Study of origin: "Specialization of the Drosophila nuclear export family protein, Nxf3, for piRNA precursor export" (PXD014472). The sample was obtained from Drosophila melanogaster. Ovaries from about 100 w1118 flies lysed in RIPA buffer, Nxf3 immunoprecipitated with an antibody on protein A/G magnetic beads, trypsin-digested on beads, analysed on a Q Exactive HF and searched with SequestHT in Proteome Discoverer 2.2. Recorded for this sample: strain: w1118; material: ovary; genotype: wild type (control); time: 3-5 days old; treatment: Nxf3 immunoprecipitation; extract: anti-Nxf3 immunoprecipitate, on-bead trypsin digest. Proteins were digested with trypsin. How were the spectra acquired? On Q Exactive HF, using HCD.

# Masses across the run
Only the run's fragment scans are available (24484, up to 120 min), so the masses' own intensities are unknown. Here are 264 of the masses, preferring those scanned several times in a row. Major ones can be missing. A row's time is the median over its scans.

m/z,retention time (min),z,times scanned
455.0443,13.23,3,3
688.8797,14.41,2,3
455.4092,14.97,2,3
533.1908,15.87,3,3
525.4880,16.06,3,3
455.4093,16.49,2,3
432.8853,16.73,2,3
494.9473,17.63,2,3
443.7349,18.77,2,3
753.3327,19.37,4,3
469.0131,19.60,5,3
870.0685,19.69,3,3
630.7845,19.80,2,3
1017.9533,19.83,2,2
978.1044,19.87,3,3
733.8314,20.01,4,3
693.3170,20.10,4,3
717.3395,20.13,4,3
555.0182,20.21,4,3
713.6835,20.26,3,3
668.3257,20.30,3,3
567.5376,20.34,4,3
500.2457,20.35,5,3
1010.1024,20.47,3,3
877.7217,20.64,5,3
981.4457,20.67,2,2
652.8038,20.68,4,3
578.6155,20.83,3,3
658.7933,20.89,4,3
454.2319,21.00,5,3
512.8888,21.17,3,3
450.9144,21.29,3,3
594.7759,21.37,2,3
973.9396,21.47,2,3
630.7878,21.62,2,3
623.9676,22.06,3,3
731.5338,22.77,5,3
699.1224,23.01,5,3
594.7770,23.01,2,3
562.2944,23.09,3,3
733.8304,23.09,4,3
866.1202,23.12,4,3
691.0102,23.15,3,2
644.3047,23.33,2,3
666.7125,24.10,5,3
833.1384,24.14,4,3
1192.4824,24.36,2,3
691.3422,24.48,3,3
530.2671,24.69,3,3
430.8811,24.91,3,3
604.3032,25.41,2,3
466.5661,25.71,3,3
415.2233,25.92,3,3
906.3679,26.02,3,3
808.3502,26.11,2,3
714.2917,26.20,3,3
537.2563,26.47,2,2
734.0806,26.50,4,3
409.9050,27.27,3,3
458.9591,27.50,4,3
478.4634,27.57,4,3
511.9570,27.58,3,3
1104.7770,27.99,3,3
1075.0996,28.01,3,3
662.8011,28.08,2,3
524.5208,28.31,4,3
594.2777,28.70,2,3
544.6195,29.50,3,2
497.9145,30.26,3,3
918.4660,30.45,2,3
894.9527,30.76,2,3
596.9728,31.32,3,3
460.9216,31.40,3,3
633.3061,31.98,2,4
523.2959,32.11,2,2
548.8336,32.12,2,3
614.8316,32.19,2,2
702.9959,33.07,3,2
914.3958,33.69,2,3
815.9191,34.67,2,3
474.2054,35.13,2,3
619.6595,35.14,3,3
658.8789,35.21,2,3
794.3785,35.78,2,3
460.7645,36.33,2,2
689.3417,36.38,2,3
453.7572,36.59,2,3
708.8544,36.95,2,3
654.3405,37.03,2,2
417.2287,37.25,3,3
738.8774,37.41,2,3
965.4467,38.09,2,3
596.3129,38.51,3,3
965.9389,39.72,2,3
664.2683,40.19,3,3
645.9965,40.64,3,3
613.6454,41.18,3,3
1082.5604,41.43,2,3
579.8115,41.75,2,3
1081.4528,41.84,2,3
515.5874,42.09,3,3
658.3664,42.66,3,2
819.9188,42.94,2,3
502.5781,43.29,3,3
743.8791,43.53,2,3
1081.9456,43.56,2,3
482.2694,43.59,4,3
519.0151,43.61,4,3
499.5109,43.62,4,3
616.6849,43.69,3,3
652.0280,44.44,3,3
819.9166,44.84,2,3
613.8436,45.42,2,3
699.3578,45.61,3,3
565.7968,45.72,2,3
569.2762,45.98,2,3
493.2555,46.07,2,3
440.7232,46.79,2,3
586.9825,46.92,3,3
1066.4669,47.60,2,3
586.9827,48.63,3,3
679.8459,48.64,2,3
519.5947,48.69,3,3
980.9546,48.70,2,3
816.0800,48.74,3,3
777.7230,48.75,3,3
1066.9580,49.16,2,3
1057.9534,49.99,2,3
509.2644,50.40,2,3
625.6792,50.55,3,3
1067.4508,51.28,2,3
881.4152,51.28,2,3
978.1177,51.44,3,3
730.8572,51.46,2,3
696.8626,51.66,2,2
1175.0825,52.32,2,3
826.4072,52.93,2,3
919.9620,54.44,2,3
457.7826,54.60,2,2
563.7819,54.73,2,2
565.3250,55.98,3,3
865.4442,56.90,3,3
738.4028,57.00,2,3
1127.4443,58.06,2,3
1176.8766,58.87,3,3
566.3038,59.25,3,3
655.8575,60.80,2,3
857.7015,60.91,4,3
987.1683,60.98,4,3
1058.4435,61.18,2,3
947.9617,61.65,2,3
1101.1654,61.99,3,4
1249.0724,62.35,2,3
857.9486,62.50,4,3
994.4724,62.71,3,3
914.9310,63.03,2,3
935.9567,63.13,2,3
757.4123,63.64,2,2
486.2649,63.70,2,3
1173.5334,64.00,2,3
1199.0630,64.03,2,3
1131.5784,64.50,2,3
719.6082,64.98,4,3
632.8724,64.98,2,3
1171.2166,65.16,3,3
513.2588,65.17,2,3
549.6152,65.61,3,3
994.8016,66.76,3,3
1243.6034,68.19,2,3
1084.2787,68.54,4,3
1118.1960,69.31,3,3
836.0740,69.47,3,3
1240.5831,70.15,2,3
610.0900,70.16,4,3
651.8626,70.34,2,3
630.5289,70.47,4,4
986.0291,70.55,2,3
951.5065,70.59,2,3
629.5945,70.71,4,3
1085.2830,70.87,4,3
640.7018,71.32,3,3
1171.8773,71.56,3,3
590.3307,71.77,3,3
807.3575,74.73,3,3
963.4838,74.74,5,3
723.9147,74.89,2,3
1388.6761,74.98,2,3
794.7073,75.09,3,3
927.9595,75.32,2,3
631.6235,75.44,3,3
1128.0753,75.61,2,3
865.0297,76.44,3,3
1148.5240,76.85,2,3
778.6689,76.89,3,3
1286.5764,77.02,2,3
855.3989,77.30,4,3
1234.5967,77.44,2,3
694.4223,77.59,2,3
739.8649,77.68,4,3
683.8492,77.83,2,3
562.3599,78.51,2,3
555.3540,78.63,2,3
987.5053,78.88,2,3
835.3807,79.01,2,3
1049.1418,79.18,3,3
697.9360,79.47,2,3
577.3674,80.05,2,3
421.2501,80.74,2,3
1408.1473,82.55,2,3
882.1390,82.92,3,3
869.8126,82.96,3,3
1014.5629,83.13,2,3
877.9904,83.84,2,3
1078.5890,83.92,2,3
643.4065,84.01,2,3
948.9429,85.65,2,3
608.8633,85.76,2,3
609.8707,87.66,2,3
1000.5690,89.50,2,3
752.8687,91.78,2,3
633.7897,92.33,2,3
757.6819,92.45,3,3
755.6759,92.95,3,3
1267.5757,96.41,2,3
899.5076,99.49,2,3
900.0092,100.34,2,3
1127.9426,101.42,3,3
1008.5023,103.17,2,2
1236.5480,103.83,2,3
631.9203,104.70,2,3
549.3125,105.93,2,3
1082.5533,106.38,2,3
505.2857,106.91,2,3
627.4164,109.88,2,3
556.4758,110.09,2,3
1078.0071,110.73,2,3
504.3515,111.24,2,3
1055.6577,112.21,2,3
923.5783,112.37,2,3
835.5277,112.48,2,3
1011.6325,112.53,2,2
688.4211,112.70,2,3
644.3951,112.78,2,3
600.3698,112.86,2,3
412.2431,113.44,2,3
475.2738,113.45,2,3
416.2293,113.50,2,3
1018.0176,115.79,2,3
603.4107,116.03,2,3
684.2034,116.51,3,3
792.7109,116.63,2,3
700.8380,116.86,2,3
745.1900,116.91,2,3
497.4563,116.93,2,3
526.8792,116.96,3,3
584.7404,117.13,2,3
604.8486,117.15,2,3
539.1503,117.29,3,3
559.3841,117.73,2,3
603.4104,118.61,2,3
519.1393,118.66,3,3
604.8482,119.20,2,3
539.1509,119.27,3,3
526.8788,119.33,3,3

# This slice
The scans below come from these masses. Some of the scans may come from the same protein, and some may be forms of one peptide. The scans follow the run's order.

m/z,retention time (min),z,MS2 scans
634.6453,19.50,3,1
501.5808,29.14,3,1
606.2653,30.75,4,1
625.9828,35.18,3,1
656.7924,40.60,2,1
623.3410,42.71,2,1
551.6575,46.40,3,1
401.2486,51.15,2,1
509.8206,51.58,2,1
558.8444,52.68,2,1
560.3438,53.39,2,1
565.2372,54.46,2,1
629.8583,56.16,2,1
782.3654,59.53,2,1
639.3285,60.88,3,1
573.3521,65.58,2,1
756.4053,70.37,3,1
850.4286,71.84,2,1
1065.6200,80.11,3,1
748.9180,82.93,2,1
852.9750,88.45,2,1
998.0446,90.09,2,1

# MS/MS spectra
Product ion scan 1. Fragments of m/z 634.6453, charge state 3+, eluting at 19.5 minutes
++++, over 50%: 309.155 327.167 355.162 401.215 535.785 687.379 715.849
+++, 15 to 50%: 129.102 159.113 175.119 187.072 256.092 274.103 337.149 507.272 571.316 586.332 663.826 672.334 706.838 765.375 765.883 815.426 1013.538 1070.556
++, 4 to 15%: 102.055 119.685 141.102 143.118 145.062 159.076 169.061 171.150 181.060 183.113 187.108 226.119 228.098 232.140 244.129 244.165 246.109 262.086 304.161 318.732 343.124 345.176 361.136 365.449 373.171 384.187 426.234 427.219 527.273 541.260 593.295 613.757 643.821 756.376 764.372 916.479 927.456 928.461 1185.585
Candidate: EGSVVSGTDGPTQTGKPER (prob. 0.99)
From: Maternal effect protein staufen (stau, P25159)
Annotated peaks:
a1 102.055
internal-GS 145.062
a2 159.076
internal-SV-CO 159.113
b2-H2O 169.061
y1 175.119
b2 187.072
internal-SV 187.108
internal-GSV-H2O 226.119
internal-GSV 244.129
a3 246.109
b3-H2O 256.092
b3 274.103
y2 304.161
internal-PTQ-H2O 309.155
internal-PTQ 327.167
a4 345.176
b4-H2O 355.162
internal-SGTD 361.136
b4 373.171
y3-NH3 384.187
y3 401.215
y9^2 507.272
y10-NH3^2 527.273
y10^2 535.785
b6-H2O 541.260
y5 586.332
y11^2 593.295
y12^2 643.821
y13-NH3^2 663.826
y13^2 672.334
y6 687.379
y14-H2O^2 706.838
y14^2 715.849
y15-H2O^2 756.376
y15^2 765.375
y15^2 isotope 765.883
y8 916.479
y9 1013.538
y10 1070.556
y11 1185.585

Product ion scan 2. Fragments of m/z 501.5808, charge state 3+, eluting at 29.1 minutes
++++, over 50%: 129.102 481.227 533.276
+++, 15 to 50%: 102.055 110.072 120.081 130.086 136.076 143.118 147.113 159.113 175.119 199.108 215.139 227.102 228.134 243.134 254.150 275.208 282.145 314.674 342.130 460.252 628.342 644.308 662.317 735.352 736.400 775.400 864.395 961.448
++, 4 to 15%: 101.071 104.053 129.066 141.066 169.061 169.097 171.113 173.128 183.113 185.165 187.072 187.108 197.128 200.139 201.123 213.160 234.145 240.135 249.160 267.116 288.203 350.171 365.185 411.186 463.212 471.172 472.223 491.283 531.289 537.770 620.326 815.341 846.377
Candidate: EGLELPEDESEKK (prob. 0.99)
From: Heat shock protein 83 (Hsp83, P02828)
Annotated peaks:
a1 102.055
y1-H2O 129.102
y1-NH3 130.086
y1 147.113
b2-H2O 169.061
b2 187.072
y2 275.208
b3-H2O 282.145
internal-PED 342.130
b4-H2O 411.186
internal-PEDE 471.172
y8-H2O^2 472.223
y8^2 481.227
y4 491.283
y9^2 537.770
y5 620.326
y6 735.352
y7-H2O 846.377
y7 864.395
y8 961.448

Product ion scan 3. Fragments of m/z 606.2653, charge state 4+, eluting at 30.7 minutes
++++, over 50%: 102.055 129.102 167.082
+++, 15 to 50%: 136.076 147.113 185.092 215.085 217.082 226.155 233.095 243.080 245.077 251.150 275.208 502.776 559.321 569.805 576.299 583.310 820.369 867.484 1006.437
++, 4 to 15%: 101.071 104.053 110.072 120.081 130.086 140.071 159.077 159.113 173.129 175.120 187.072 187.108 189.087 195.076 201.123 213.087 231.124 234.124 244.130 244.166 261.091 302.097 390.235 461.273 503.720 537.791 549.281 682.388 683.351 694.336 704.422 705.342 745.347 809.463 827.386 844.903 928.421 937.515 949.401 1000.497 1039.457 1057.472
Candidate: EMETDEPKIEDVGEDEDADKK (prob. 0.99)
From: Heat shock protein 83 (Hsp83, P02828)
Annotated peaks:
a1 102.055
imm. M 104.053
y1-H2O 129.102
y1-NH3 130.086
y1 147.113
y3-NH3^2 187.108
a2 233.095
b2-H2O 243.080
b2 261.091
y2 275.208
internal-GED 302.097
y3 390.235
y4 461.273
y9^2 503.720
y5 576.299
internal-PKIED 583.310
y6 705.342
y7 820.369
y9 1006.437

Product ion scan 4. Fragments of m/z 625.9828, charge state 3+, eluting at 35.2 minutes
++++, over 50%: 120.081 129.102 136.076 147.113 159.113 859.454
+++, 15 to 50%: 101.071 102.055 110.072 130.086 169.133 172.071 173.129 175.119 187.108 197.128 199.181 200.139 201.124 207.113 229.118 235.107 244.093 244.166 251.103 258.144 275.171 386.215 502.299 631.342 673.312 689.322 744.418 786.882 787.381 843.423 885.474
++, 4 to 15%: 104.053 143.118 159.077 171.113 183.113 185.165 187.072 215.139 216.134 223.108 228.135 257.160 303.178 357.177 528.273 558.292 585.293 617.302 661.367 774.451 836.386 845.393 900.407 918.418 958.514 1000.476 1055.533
Candidate: SKENVDASSVDLENLQK (prob. 0.99)
From: RNA helicase (Gem3, Q9V3C4)
Annotated peaks:
imm. Q 101.071
imm. E 102.055
y1-H2O 129.102
y1-NH3 130.086
y1 147.113
b2 216.134
y2-H2O 257.160
y2-NH3 258.144
y2 275.171
internal-LEN 357.177
y4 502.299
b5 558.292
y5 631.342
b6 673.312
y6 744.418
y7 859.454
b9-H2O 900.407
b9 918.418
y8 958.514

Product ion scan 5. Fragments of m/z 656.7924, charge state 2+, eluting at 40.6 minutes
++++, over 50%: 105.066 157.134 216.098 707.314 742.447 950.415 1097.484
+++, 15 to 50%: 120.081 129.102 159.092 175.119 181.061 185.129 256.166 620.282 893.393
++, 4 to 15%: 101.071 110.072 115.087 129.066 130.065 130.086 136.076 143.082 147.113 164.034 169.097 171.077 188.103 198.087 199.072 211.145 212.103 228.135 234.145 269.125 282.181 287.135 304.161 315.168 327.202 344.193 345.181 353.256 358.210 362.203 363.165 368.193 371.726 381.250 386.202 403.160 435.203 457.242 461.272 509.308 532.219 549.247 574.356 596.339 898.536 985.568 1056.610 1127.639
Candidate: SQFGWSANMER (prob. 0.99)
From: Heat shock protein 83 (Hsp83, P02828)
Annotated peaks:
imm. Q 101.071
imm. F 120.081
imm. W 159.092
y1 175.119
a2 188.103
b2-H2O 198.087
b2-NH3 199.072
b2 216.098
y2-NH3 287.135
y2 304.161
b3 363.165
b4-NH3 403.160
y3 435.203
y4-NH3 532.219
y4 549.247
y5 620.282
y6 707.314
y7 893.393
y8 950.415
y9 1097.484

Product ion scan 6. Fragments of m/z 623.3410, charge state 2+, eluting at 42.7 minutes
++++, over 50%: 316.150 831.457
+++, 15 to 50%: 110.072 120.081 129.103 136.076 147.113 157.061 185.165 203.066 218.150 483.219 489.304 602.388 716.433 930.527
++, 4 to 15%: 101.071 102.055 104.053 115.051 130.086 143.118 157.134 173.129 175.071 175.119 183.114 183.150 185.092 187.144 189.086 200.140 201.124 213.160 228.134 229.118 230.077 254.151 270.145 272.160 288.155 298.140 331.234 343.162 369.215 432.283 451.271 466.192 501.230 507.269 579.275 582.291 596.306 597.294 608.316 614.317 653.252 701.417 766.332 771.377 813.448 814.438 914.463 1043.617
Candidate: SDLVN[+0.9840]NLGTIAK (prob. 0.95)
From: Heat shock protein 83 (Hsp83, P02828)
Annotated peaks:
y1-H2O 129.103
y1-NH3 130.086
y1 147.113
a2 175.071
internal-LV-CO 185.165
y2-H2O 200.140
y2-NH3 201.124
b2 203.066
internal-LV 213.160
y2 218.150
internal-NL 228.134
internal-DL 229.118
internal-N[+0.9840]N 230.077
internal-LGT-H2O 254.151
internal-LGT 272.160
a3 288.155
b3-H2O 298.140
b3 316.150
y3 331.234
internal-N[+0.9840]NL 343.162
y4 432.283
y5 489.304
y6 602.388
y7 716.433
y8-H2O 813.448
y8-NH3 814.438
y8 831.457
y9 930.527
y10 1043.617

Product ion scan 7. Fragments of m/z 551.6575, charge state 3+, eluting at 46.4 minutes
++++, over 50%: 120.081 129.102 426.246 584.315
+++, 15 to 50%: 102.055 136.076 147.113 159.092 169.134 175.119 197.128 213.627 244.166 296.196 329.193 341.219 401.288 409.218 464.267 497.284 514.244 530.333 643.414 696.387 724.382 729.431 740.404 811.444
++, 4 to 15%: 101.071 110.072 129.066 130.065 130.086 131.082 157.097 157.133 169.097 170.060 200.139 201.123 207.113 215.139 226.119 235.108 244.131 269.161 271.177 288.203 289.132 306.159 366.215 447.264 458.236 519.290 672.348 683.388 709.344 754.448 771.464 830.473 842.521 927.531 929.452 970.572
Candidate: AKPVVSFIAGVSAPPGR (prob. 0.99)
From: Succinate--CoA ligase [ADP/GDP-forming] subunit alpha, mitochondrial (Scsalpha1, Q94522)
Annotated peaks:
internal-AG-CO 101.071
imm. F 120.081
internal-AG 129.066
internal-GV-CO 129.102
internal-GV 157.097
internal-AP 169.097
internal-PV-CO 169.134
y1 175.119
internal-PV 197.128
b2 200.139
internal-SF-CO 207.113
y4^2 213.627
internal-GVS-H2O 226.119
internal-SF 235.108
internal-GVS 244.131
internal-PVV 296.196
y3 329.193
internal-IAGV 341.219
y4-NH3 409.218
y4 426.246
y5 497.284
y6 584.315
y7 683.388
b7 729.431
y8 740.404
y9 811.444
b8 842.521
b10 970.572

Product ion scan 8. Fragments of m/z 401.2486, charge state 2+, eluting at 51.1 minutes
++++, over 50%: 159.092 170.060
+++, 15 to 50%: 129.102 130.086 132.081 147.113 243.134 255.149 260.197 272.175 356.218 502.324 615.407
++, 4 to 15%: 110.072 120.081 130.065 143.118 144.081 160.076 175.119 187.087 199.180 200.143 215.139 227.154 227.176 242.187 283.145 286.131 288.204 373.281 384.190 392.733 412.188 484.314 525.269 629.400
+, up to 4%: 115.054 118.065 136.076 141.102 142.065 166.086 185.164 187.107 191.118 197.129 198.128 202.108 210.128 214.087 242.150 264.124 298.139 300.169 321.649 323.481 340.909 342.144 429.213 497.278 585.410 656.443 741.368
Candidate: GNKELIK (prob. 0.35); alternatively KGNELLK (prob. 0.25); alternatively none of these (prob. 0.40)
Different peptides fit this precursor.
Annotated peaks under the best match:
y1-H2O 129.102
y1-NH3 130.086
y1 147.113
y2-H2O 242.187
y2 260.197
a3 272.175
b3 300.169
internal-ELI 356.218
y3 373.281
parent-NH3^2 392.733
b4 429.213
y4-H2O 484.314
y4 502.324
b5-NH3 525.269

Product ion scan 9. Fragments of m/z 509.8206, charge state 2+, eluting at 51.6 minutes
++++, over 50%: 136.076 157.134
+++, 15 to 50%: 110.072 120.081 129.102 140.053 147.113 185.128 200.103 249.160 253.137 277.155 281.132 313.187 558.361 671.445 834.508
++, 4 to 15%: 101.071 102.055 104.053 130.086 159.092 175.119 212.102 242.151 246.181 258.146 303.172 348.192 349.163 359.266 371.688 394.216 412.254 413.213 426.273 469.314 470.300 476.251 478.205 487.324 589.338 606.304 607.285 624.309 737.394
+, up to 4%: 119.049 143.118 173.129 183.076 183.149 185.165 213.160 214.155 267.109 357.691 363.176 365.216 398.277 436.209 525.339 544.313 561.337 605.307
Candidate: ALYIAQLVK (prob. 0.99)
From: aldehyde dehydrogenase (NAD(+)) (Q4QPQ0)
Annotated peaks:
imm. Q 101.071
y1-H2O 129.102
y1-NH3 130.086
imm. Y 136.076
y1 147.113
a2 157.134
b2 185.128
internal-LV-CO 185.165
internal-AQ 200.103
internal-LV 213.160
internal-QL-CO 214.155
internal-QL 242.151
y2 246.181
internal-LY-CO 249.160
internal-LY 277.155
internal-IAQ 313.187
b3 348.192
y3 359.266
internal-AQLV 412.254
internal-IAQL 426.273
y4-H2O 469.314
y4-NH3 470.300
internal-YIAQ 476.251
y4 487.324
y5 558.361
y6 671.445
y7 834.508

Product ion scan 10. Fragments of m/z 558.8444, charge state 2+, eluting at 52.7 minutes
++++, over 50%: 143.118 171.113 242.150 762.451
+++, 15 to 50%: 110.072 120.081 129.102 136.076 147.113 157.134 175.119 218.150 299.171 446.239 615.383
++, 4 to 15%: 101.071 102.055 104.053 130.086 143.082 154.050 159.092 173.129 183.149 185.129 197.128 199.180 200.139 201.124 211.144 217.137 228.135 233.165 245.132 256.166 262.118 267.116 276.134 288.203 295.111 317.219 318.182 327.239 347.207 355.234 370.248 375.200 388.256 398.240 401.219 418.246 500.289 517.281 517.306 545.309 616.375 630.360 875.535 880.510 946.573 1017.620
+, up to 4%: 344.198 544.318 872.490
Candidate: VAAIFGGLAVAK (prob. 0.99)
From: ATP-dependent RNA helicase (cg9143, Q6NQY9)
Annotated peaks:
imm. F 120.081
y1-H2O 129.102
y1-NH3 130.086
internal-AA 143.082
a2 143.118
y1 147.113
internal-AI-CO 157.134
b2 171.113
internal-AI 185.129
y2-H2O 200.139
y2-NH3 201.124
y2 218.150
internal-GGL 228.135
b3 242.150
internal-AAI 256.166
internal-FGG 262.118
internal-GGLA 299.171
y3 317.219
internal-IFG 318.182
a4 327.239
b4 355.234
y4-H2O 370.248
internal-IFGG 375.200
y4 388.256
y7 615.383
y8 762.451
y9 875.535
y10 946.573

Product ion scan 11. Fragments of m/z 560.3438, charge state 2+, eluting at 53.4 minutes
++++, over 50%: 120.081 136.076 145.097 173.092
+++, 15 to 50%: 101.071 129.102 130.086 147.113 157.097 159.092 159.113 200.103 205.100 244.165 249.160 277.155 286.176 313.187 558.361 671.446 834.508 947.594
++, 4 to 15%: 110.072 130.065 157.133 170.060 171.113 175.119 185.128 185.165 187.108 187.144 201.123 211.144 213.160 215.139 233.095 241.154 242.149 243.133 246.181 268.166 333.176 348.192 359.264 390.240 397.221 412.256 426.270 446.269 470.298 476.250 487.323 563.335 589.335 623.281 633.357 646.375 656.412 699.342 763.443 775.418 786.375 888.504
Compared with scan 9, the neutral mass is about 101.05 Da heavier. Shared peaks include scan 9's y1, y2, y3, y4, y5, y6 and y7. Shifted by that mass: scan 9's b2 to 286.176 (b3 here).
Candidate: TALYIAQLVK (prob. 0.99)
From: aldehyde dehydrogenase (NAD(+)) (Q4QPQ0)
Annotated peaks:
imm. Q 101.071
y1-H2O 129.102
y1-NH3 130.086
imm. Y 136.076
a2 145.097
y1 147.113
internal-AL-CO 157.133
b2 173.092
internal-AL 185.128
internal-LV-CO 185.165
internal-AQ 200.103
internal-LV 213.160
internal-QL 242.149
y2 246.181
internal-LY-CO 249.160
b3-H2O 268.166
internal-LY 277.155
b3 286.176
internal-IAQ 313.187
internal-ALY 348.192
y3 359.264
internal-LYI 390.240
internal-AQLV 412.256
internal-IAQL 426.270
y4-NH3 470.298
internal-YIAQ 476.250
y4 487.323
y5 558.361
b6 633.357
y6 671.446
y7 834.508
y8 947.594

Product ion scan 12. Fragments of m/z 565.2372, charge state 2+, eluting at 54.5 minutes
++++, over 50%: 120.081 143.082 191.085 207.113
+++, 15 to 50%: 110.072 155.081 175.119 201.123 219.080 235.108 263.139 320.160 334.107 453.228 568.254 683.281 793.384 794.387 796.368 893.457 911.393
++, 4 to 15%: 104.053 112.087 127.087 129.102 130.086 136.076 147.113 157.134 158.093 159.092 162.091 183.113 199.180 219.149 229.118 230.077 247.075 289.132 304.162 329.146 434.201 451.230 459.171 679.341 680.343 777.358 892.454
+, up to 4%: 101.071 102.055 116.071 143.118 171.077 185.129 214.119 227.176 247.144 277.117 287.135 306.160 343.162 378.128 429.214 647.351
Candidate: SMDIDDFMR (prob. 0.99)
From: Probable dimethyladenosine transferase (CG11837, Q9VAQ5)
Annotated peaks:
imm. M 104.053
imm. R-NH3 112.087
imm. F 120.081
y1-NH3 158.093
y1 175.119
a2 191.085
b2 219.080
y2-NH3 289.132
y2 306.160
b3 334.107
internal-DDF 378.128
y3 453.228
internal-DIDD 459.171
y4 568.254
y5 683.281
y6 796.368
y7 911.393

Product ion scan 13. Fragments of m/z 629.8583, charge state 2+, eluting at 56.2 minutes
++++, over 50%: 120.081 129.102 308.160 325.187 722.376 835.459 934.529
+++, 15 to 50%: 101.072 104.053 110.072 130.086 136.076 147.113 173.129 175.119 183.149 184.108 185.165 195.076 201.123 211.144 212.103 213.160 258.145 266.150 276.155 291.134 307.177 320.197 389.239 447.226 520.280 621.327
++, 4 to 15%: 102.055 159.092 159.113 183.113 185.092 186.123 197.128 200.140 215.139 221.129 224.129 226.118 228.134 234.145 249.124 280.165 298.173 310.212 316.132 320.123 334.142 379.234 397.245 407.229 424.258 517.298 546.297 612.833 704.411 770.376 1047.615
Candidate: NPLVITTMLEK (prob. 0.99)
From: Probable dimethyladenosine transferase (CG11837, Q9VAQ5)
Annotated peaks:
imm. E 102.055
imm. M 104.053
y1-H2O 129.102
y1-NH3 130.086
y1 147.113
internal-PL-CO 183.149
a2 184.108
internal-LV-CO 185.165
b2-NH3 195.076
internal-IT-H2O 197.128
internal-PL 211.144
b2 212.103
internal-LV 213.160
internal-IT 215.139
y2-H2O 258.145
y2 276.155
b3-H2O 307.177
b3-NH3 308.160
internal-PLV 310.212
internal-TTM-H2O 316.132
b3 325.187
internal-TTM 334.142
y3 389.239
b4-NH3 407.229
b4 424.258
internal-ITTM 447.226
y4 520.280
y5 621.327
y6 722.376
y7 835.459
y8 934.529
y9 1047.615

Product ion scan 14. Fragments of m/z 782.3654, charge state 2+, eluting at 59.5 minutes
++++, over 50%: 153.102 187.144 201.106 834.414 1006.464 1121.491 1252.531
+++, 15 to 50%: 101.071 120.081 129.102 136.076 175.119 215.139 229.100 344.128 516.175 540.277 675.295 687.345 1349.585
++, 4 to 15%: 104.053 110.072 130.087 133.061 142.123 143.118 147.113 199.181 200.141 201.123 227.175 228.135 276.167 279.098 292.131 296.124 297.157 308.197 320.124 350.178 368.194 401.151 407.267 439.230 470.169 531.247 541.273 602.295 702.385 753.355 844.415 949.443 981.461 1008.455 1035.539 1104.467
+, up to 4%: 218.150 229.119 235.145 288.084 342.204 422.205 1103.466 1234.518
Candidate: TIPMDGDFFTYTR (prob. 0.99)
From: aldehyde dehydrogenase (NAD(+)) (Q4QPQ0)
Annotated peaks:
imm. M 104.053
imm. F 120.081
imm. Y 136.076
y1 175.119
a2 187.144
internal-PM-CO 201.106
b2 215.139
internal-PM 229.100
y2 276.167
internal-DGD 288.084
internal-GDF 320.124
internal-PMD 344.128
internal-PMDG 401.151
y3-NH3 422.205
y3 439.230
internal-PMDGD 516.175
y4 540.277
y11^2 675.295
y5 687.345
y6 834.414
y7 949.443
y8 1006.464
y9-NH3 1104.467
y9 1121.491
y10-H2O 1234.518
y10 1252.531
y11 1349.585

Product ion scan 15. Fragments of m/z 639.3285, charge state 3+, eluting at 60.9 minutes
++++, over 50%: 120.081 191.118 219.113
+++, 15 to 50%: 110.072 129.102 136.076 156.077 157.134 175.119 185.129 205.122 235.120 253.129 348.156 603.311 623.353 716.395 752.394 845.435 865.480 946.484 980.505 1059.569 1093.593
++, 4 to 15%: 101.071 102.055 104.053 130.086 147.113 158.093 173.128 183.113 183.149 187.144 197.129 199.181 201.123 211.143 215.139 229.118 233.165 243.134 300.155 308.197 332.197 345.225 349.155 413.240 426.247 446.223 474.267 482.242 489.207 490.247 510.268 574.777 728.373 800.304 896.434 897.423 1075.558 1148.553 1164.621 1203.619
Candidate: none found

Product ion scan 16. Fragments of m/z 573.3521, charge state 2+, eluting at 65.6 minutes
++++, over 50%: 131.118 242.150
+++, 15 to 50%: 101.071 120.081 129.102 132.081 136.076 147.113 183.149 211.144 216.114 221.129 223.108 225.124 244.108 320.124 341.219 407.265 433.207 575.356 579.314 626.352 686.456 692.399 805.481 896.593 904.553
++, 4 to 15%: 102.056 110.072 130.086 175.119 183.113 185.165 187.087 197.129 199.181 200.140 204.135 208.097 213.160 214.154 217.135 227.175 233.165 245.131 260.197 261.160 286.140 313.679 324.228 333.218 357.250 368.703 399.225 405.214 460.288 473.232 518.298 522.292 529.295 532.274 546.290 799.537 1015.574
Candidate: LQVLIGDFLK (prob. 0.99)
From: Probable dimethyladenosine transferase (CG11837, Q9VAQ5)
Annotated peaks:
imm. Q 101.071
imm. F 120.081
y1-H2O 129.102
y1-NH3 130.086
y1 147.113
a2 214.154
b2-NH3 225.124
b2 242.150
y2 260.197
internal-IGD 286.140
internal-GDF 320.124
b3 341.219
internal-LIGD 399.225
y3 407.265
internal-IGDF 433.207
y4 522.292
y5 579.314
y6 692.399
y7 805.481
y8 904.553
y9-NH3 1015.574

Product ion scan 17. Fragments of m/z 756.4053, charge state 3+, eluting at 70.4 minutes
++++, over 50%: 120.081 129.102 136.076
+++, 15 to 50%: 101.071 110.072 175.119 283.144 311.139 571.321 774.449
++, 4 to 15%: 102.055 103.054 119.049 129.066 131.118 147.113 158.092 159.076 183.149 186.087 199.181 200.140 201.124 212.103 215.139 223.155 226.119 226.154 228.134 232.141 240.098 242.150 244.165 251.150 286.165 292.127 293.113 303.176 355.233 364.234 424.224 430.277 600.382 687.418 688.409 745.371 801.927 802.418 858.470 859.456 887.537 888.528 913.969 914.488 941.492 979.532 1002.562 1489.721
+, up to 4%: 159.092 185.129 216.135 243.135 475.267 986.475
Candidate: YFLQLLDEDKDLSSGIAAIR (prob. 0.99)
From: Translation initiation factor eIF2B subunit alpha (eIF2Balpha, Q9VAD4)
Annotated peaks:
imm. Q 101.071
imm. E 102.055
imm. F 120.081
imm. Y 136.076
y1-NH3 158.092
y1 175.119
internal-IA 185.129
internal-LS 201.124
internal-LQ 242.150
a2 283.144
b2 311.139
internal-LQL 355.233
b3 424.224
y4 430.277
y6 600.382
y7 687.418
y14^2 745.371
y8 774.449
y15^2 801.927
y16^2 858.470
y9 887.537
y17-NH3^2 913.969
y10 1002.562

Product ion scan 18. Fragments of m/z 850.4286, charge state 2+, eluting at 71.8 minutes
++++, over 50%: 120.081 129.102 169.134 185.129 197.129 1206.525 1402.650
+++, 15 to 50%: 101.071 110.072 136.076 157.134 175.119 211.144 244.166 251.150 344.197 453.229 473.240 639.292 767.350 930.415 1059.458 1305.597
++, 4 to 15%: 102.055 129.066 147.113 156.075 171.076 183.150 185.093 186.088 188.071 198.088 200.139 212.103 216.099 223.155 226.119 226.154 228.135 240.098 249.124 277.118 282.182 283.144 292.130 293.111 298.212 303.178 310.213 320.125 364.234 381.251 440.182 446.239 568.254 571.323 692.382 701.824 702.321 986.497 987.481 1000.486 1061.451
Candidate: IALPVFEYQADFMR (prob. 0.99)
From: ATP-dependent RNA helicase DHX15 homolog (Dhx15, Q7K3M5)
Annotated peaks:
imm. Q 101.071
imm. E 102.055
imm. F 120.081
imm. Y 136.076
a2 157.134
internal-PV-CO 169.134
y1 175.119
internal-LP-CO 183.150
b2 185.129
internal-PV 197.129
internal-LP 211.144
internal-FE-CO 249.124
internal-FE 277.118
internal-ALP 282.182
internal-YQ 292.130
internal-EY 293.111
b3 298.212
internal-LPV 310.213
internal-PVF 344.197
internal-ALPV 381.251
internal-FEY 440.182
y3 453.229
internal-PVFE 473.240
y4 568.254
y5 639.292
y11^2 701.824
y11^2 isotope 702.321
y6 767.350
y7 930.415
y8 1059.458
y9 1206.525
y10 1305.597
y11 1402.650

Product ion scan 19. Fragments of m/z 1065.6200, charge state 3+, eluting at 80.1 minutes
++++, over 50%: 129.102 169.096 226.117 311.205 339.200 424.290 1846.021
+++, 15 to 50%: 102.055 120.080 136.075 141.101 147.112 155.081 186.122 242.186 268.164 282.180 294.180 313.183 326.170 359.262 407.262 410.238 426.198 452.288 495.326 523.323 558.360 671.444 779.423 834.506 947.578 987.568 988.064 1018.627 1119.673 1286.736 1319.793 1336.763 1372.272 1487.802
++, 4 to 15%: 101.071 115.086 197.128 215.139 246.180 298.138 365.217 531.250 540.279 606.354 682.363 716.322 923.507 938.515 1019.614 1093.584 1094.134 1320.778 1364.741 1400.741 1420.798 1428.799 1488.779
Relative to scan 11, this peptide measures about 2075.17 Da heavier. Recurring here: scan 11's y1, y2, y3, y5, y6, y7 and y8.
Candidate: LGPALATGNTIVLKPAEQTSLTALYIAQLVK (prob. 0.99)
From: aldehyde dehydrogenase (NAD(+)) (Q4QPQ0)
Annotated peaks:
imm. Q 101.071
imm. E 102.055
y1-H2O 129.102
imm. Y 136.075
y1 147.112
internal-GPA 226.117
y2 246.180
b3 268.164
internal-PAL 282.180
internal-PAE 298.138
a4 311.205
internal-IAQ 313.183
b4 339.200
y3 359.262
a5 424.290
internal-PAEQ 426.198
b5 452.288
a6 495.326
b6 523.323
y5 558.360
b7-H2O 606.354
y6 671.444
y7 834.506
y17^2 923.507
b19^2 938.515
y8 947.578
y18^2 987.568
y18^2 isotope 988.064
y9 1018.627
y10 1119.673
y12 1319.793
y25^2 1336.763
y26^2 1372.272
y27^2 1428.799
y17 1846.021

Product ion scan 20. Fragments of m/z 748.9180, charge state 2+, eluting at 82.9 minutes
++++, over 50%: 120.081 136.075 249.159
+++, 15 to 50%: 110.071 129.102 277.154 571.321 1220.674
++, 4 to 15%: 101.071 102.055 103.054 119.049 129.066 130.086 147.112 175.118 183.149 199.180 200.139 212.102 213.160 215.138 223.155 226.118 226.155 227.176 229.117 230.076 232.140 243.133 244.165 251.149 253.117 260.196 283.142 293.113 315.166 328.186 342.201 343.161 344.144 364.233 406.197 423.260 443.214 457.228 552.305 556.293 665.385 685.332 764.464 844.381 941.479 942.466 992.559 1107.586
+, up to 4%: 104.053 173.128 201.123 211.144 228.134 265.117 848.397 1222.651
Candidate: YLLDDLVLEYIK (prob. 0.99)
From: Nicotinamide-nucleotide adenylyltransferase (Nmnat, Q9VC03)
Annotated peaks:
imm. E 102.055
y1-H2O 129.102
y1-NH3 130.086
imm. Y 136.075
y1 147.112
internal-LL-CO 199.180
internal-LD-CO 201.123
internal-LV 213.160
internal-LE-CO 215.138
internal-LL 227.176
internal-LD 229.117
internal-LE 243.133
a2 249.159
y2 260.196
internal-EY-CO 265.117
b2 277.154
internal-EY 293.113
internal-DLV 328.186
internal-LLD 342.201
internal-LDD 344.144
internal-LEY 406.197
y3 423.260
internal-DDLV 443.214
internal-LLDD 457.228
y4 552.305
y5 665.385
y8 992.559
y9 1107.586
y10 1220.674

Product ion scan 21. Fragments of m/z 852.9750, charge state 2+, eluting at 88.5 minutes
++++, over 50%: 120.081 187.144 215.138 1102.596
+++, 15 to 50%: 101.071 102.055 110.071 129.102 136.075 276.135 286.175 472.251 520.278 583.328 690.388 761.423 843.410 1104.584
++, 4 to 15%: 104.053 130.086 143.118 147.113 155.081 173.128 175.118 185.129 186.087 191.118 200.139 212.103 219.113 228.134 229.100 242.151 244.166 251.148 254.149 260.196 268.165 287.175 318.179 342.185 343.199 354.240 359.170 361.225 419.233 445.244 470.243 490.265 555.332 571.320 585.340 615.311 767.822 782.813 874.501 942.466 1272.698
Candidate: TLAFGIPMLAGIMELK (prob. 0.99)
From: ATP-dependent RNA helicase (cg9143, Q6NQY9)
Annotated peaks:
imm. E 102.055
imm. M 104.053
imm. F 120.081
y1-H2O 129.102
y1-NH3 130.086
y1 147.113
internal-LA 185.129
a2 187.144
internal-AF-CO 191.118
b2 215.138
internal-AF 219.113
internal-PM 229.100
internal-LAG 242.151
y2 260.196
b3-H2O 268.165
internal-AFG 276.135
b3 286.175
internal-FGI 318.179
internal-IPM 342.185
internal-PMLAG 470.243
b5-H2O 472.251
b5 490.265
y4 520.278
internal-PMLAGI 583.328
b6-H2O 585.340
y6 690.388
y7 761.423
y8 874.501
y10 1102.596
y12 1272.698

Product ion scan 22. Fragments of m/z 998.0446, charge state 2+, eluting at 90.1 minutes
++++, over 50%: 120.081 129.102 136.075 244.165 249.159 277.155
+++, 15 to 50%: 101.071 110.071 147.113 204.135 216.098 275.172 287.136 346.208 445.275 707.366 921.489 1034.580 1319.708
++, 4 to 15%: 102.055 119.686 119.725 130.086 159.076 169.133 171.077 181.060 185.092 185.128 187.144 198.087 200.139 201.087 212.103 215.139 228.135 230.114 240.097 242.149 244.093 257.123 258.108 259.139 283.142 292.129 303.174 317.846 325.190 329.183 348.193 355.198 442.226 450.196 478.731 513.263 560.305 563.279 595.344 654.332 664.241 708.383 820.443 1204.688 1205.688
Candidate: YIASGAIDGIITIFDVAAGK (prob. 0.99)
From: Uncharacterized protein (Ski8, Q9XZ19)
Annotated peaks:
imm. F 120.081
y1-H2O 129.102
y1-NH3 130.086
imm. Y 136.075
y1 147.113
internal-AS 159.076
internal-IA 185.128
internal-IT-CO 187.144
internal-ASG-H2O 198.087
y2 204.135
internal-IT 215.139
internal-ASG 216.098
internal-GAI 242.149
a2 249.159
b2-H2O 259.139
y3 275.172
b2 277.155
internal-ASGA 287.136
y4-NH3 329.183
y4 346.208
b3 348.193
y5 445.275
y6 560.305
b6 563.279
y7 707.366
y14-NH3^2 708.383
y8 820.443
y9 921.489
y10 1034.580
y12 1204.688
y12 isotope 1205.688
y13 1319.708

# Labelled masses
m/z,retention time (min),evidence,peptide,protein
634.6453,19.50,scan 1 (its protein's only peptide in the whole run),EGSVVSGTDGPTQTGKPER,stau (rests on one peptide)
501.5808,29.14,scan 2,EGLELPEDESEKK,Hsp83
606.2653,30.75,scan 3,EMETDEPKIEDVGEDEDADKK,Hsp83
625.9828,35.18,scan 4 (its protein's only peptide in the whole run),SKENVDASSVDLENLQK,Gem3 (rests on one peptide)
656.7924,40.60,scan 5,SQFGWSANMER,Hsp83
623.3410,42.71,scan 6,SDLVN[+0.9840]NLGTIAK,Hsp83
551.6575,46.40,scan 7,AKPVVSFIAGVSAPPGR,Scsalpha1
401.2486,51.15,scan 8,GNKELIK (only a guess),-
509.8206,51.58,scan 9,ALYIAQLVK,aldehyde dehydrogenase (NAD(+)) (Q4QPQ0)
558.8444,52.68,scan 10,VAAIFGGLAVAK,ATP-dependent RNA helicase (Q6NQY9)
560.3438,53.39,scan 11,TALYIAQLVK,aldehyde dehydrogenase (NAD(+)) (Q4QPQ0)
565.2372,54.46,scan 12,SMDIDDFMR,CG11837
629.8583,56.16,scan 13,NPLVITTMLEK,CG11837
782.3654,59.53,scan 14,TIPMDGDFFTYTR,aldehyde dehydrogenase (NAD(+)) (Q4QPQ0)
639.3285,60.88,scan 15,unknown,-
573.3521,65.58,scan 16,LQVLIGDFLK,CG11837
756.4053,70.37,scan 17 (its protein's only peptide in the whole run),YFLQLLDEDKDLSSGIAAIR,eIF2Balpha (rests on one peptide)
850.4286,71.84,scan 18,IALPVFEYQADFMR,Dhx15
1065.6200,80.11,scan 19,LGPALATGNTIVLKPAEQTSLTALYIAQLVK,aldehyde dehydrogenase (NAD(+)) (Q4QPQ0)
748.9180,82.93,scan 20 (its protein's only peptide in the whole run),YLLDDLVLEYIK,Nmnat (rests on one peptide)
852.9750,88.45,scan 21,TLAFGIPMLAGIMELK,ATP-dependent RNA helicase (Q6NQY9)
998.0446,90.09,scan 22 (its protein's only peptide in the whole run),YIASGAIDGIITIFDVAAGK,Ski8 (rests on one peptide)

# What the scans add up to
- Scans 2, 3, 5 and 6: 4 peptides of Heat shock protein 83 (Hsp83, P02828). These scans cover residues 89-100, 235-255, 532-544 and 587-597 of its 717 residues.
- Scans 9, 11, 14 and 19: 4 peptides of aldehyde dehydrogenase (NAD(+)) (Q4QPQ0). These scans cover residues 206-218 and 242-272 of its 563 residues.
- Scans 10 and 21: 2 peptides of ATP-dependent RNA helicase (cg9143, Q6NQY9). These scans cover residues 267-282 and 371-382 of its 813 residues.
- Scans 12, 13 and 16: 3 peptides of Probable dimethyladenosine transferase (CG11837, Q9VAQ5). These scans cover residues 34-44, 100-109 and 285-293 of its 306 residues.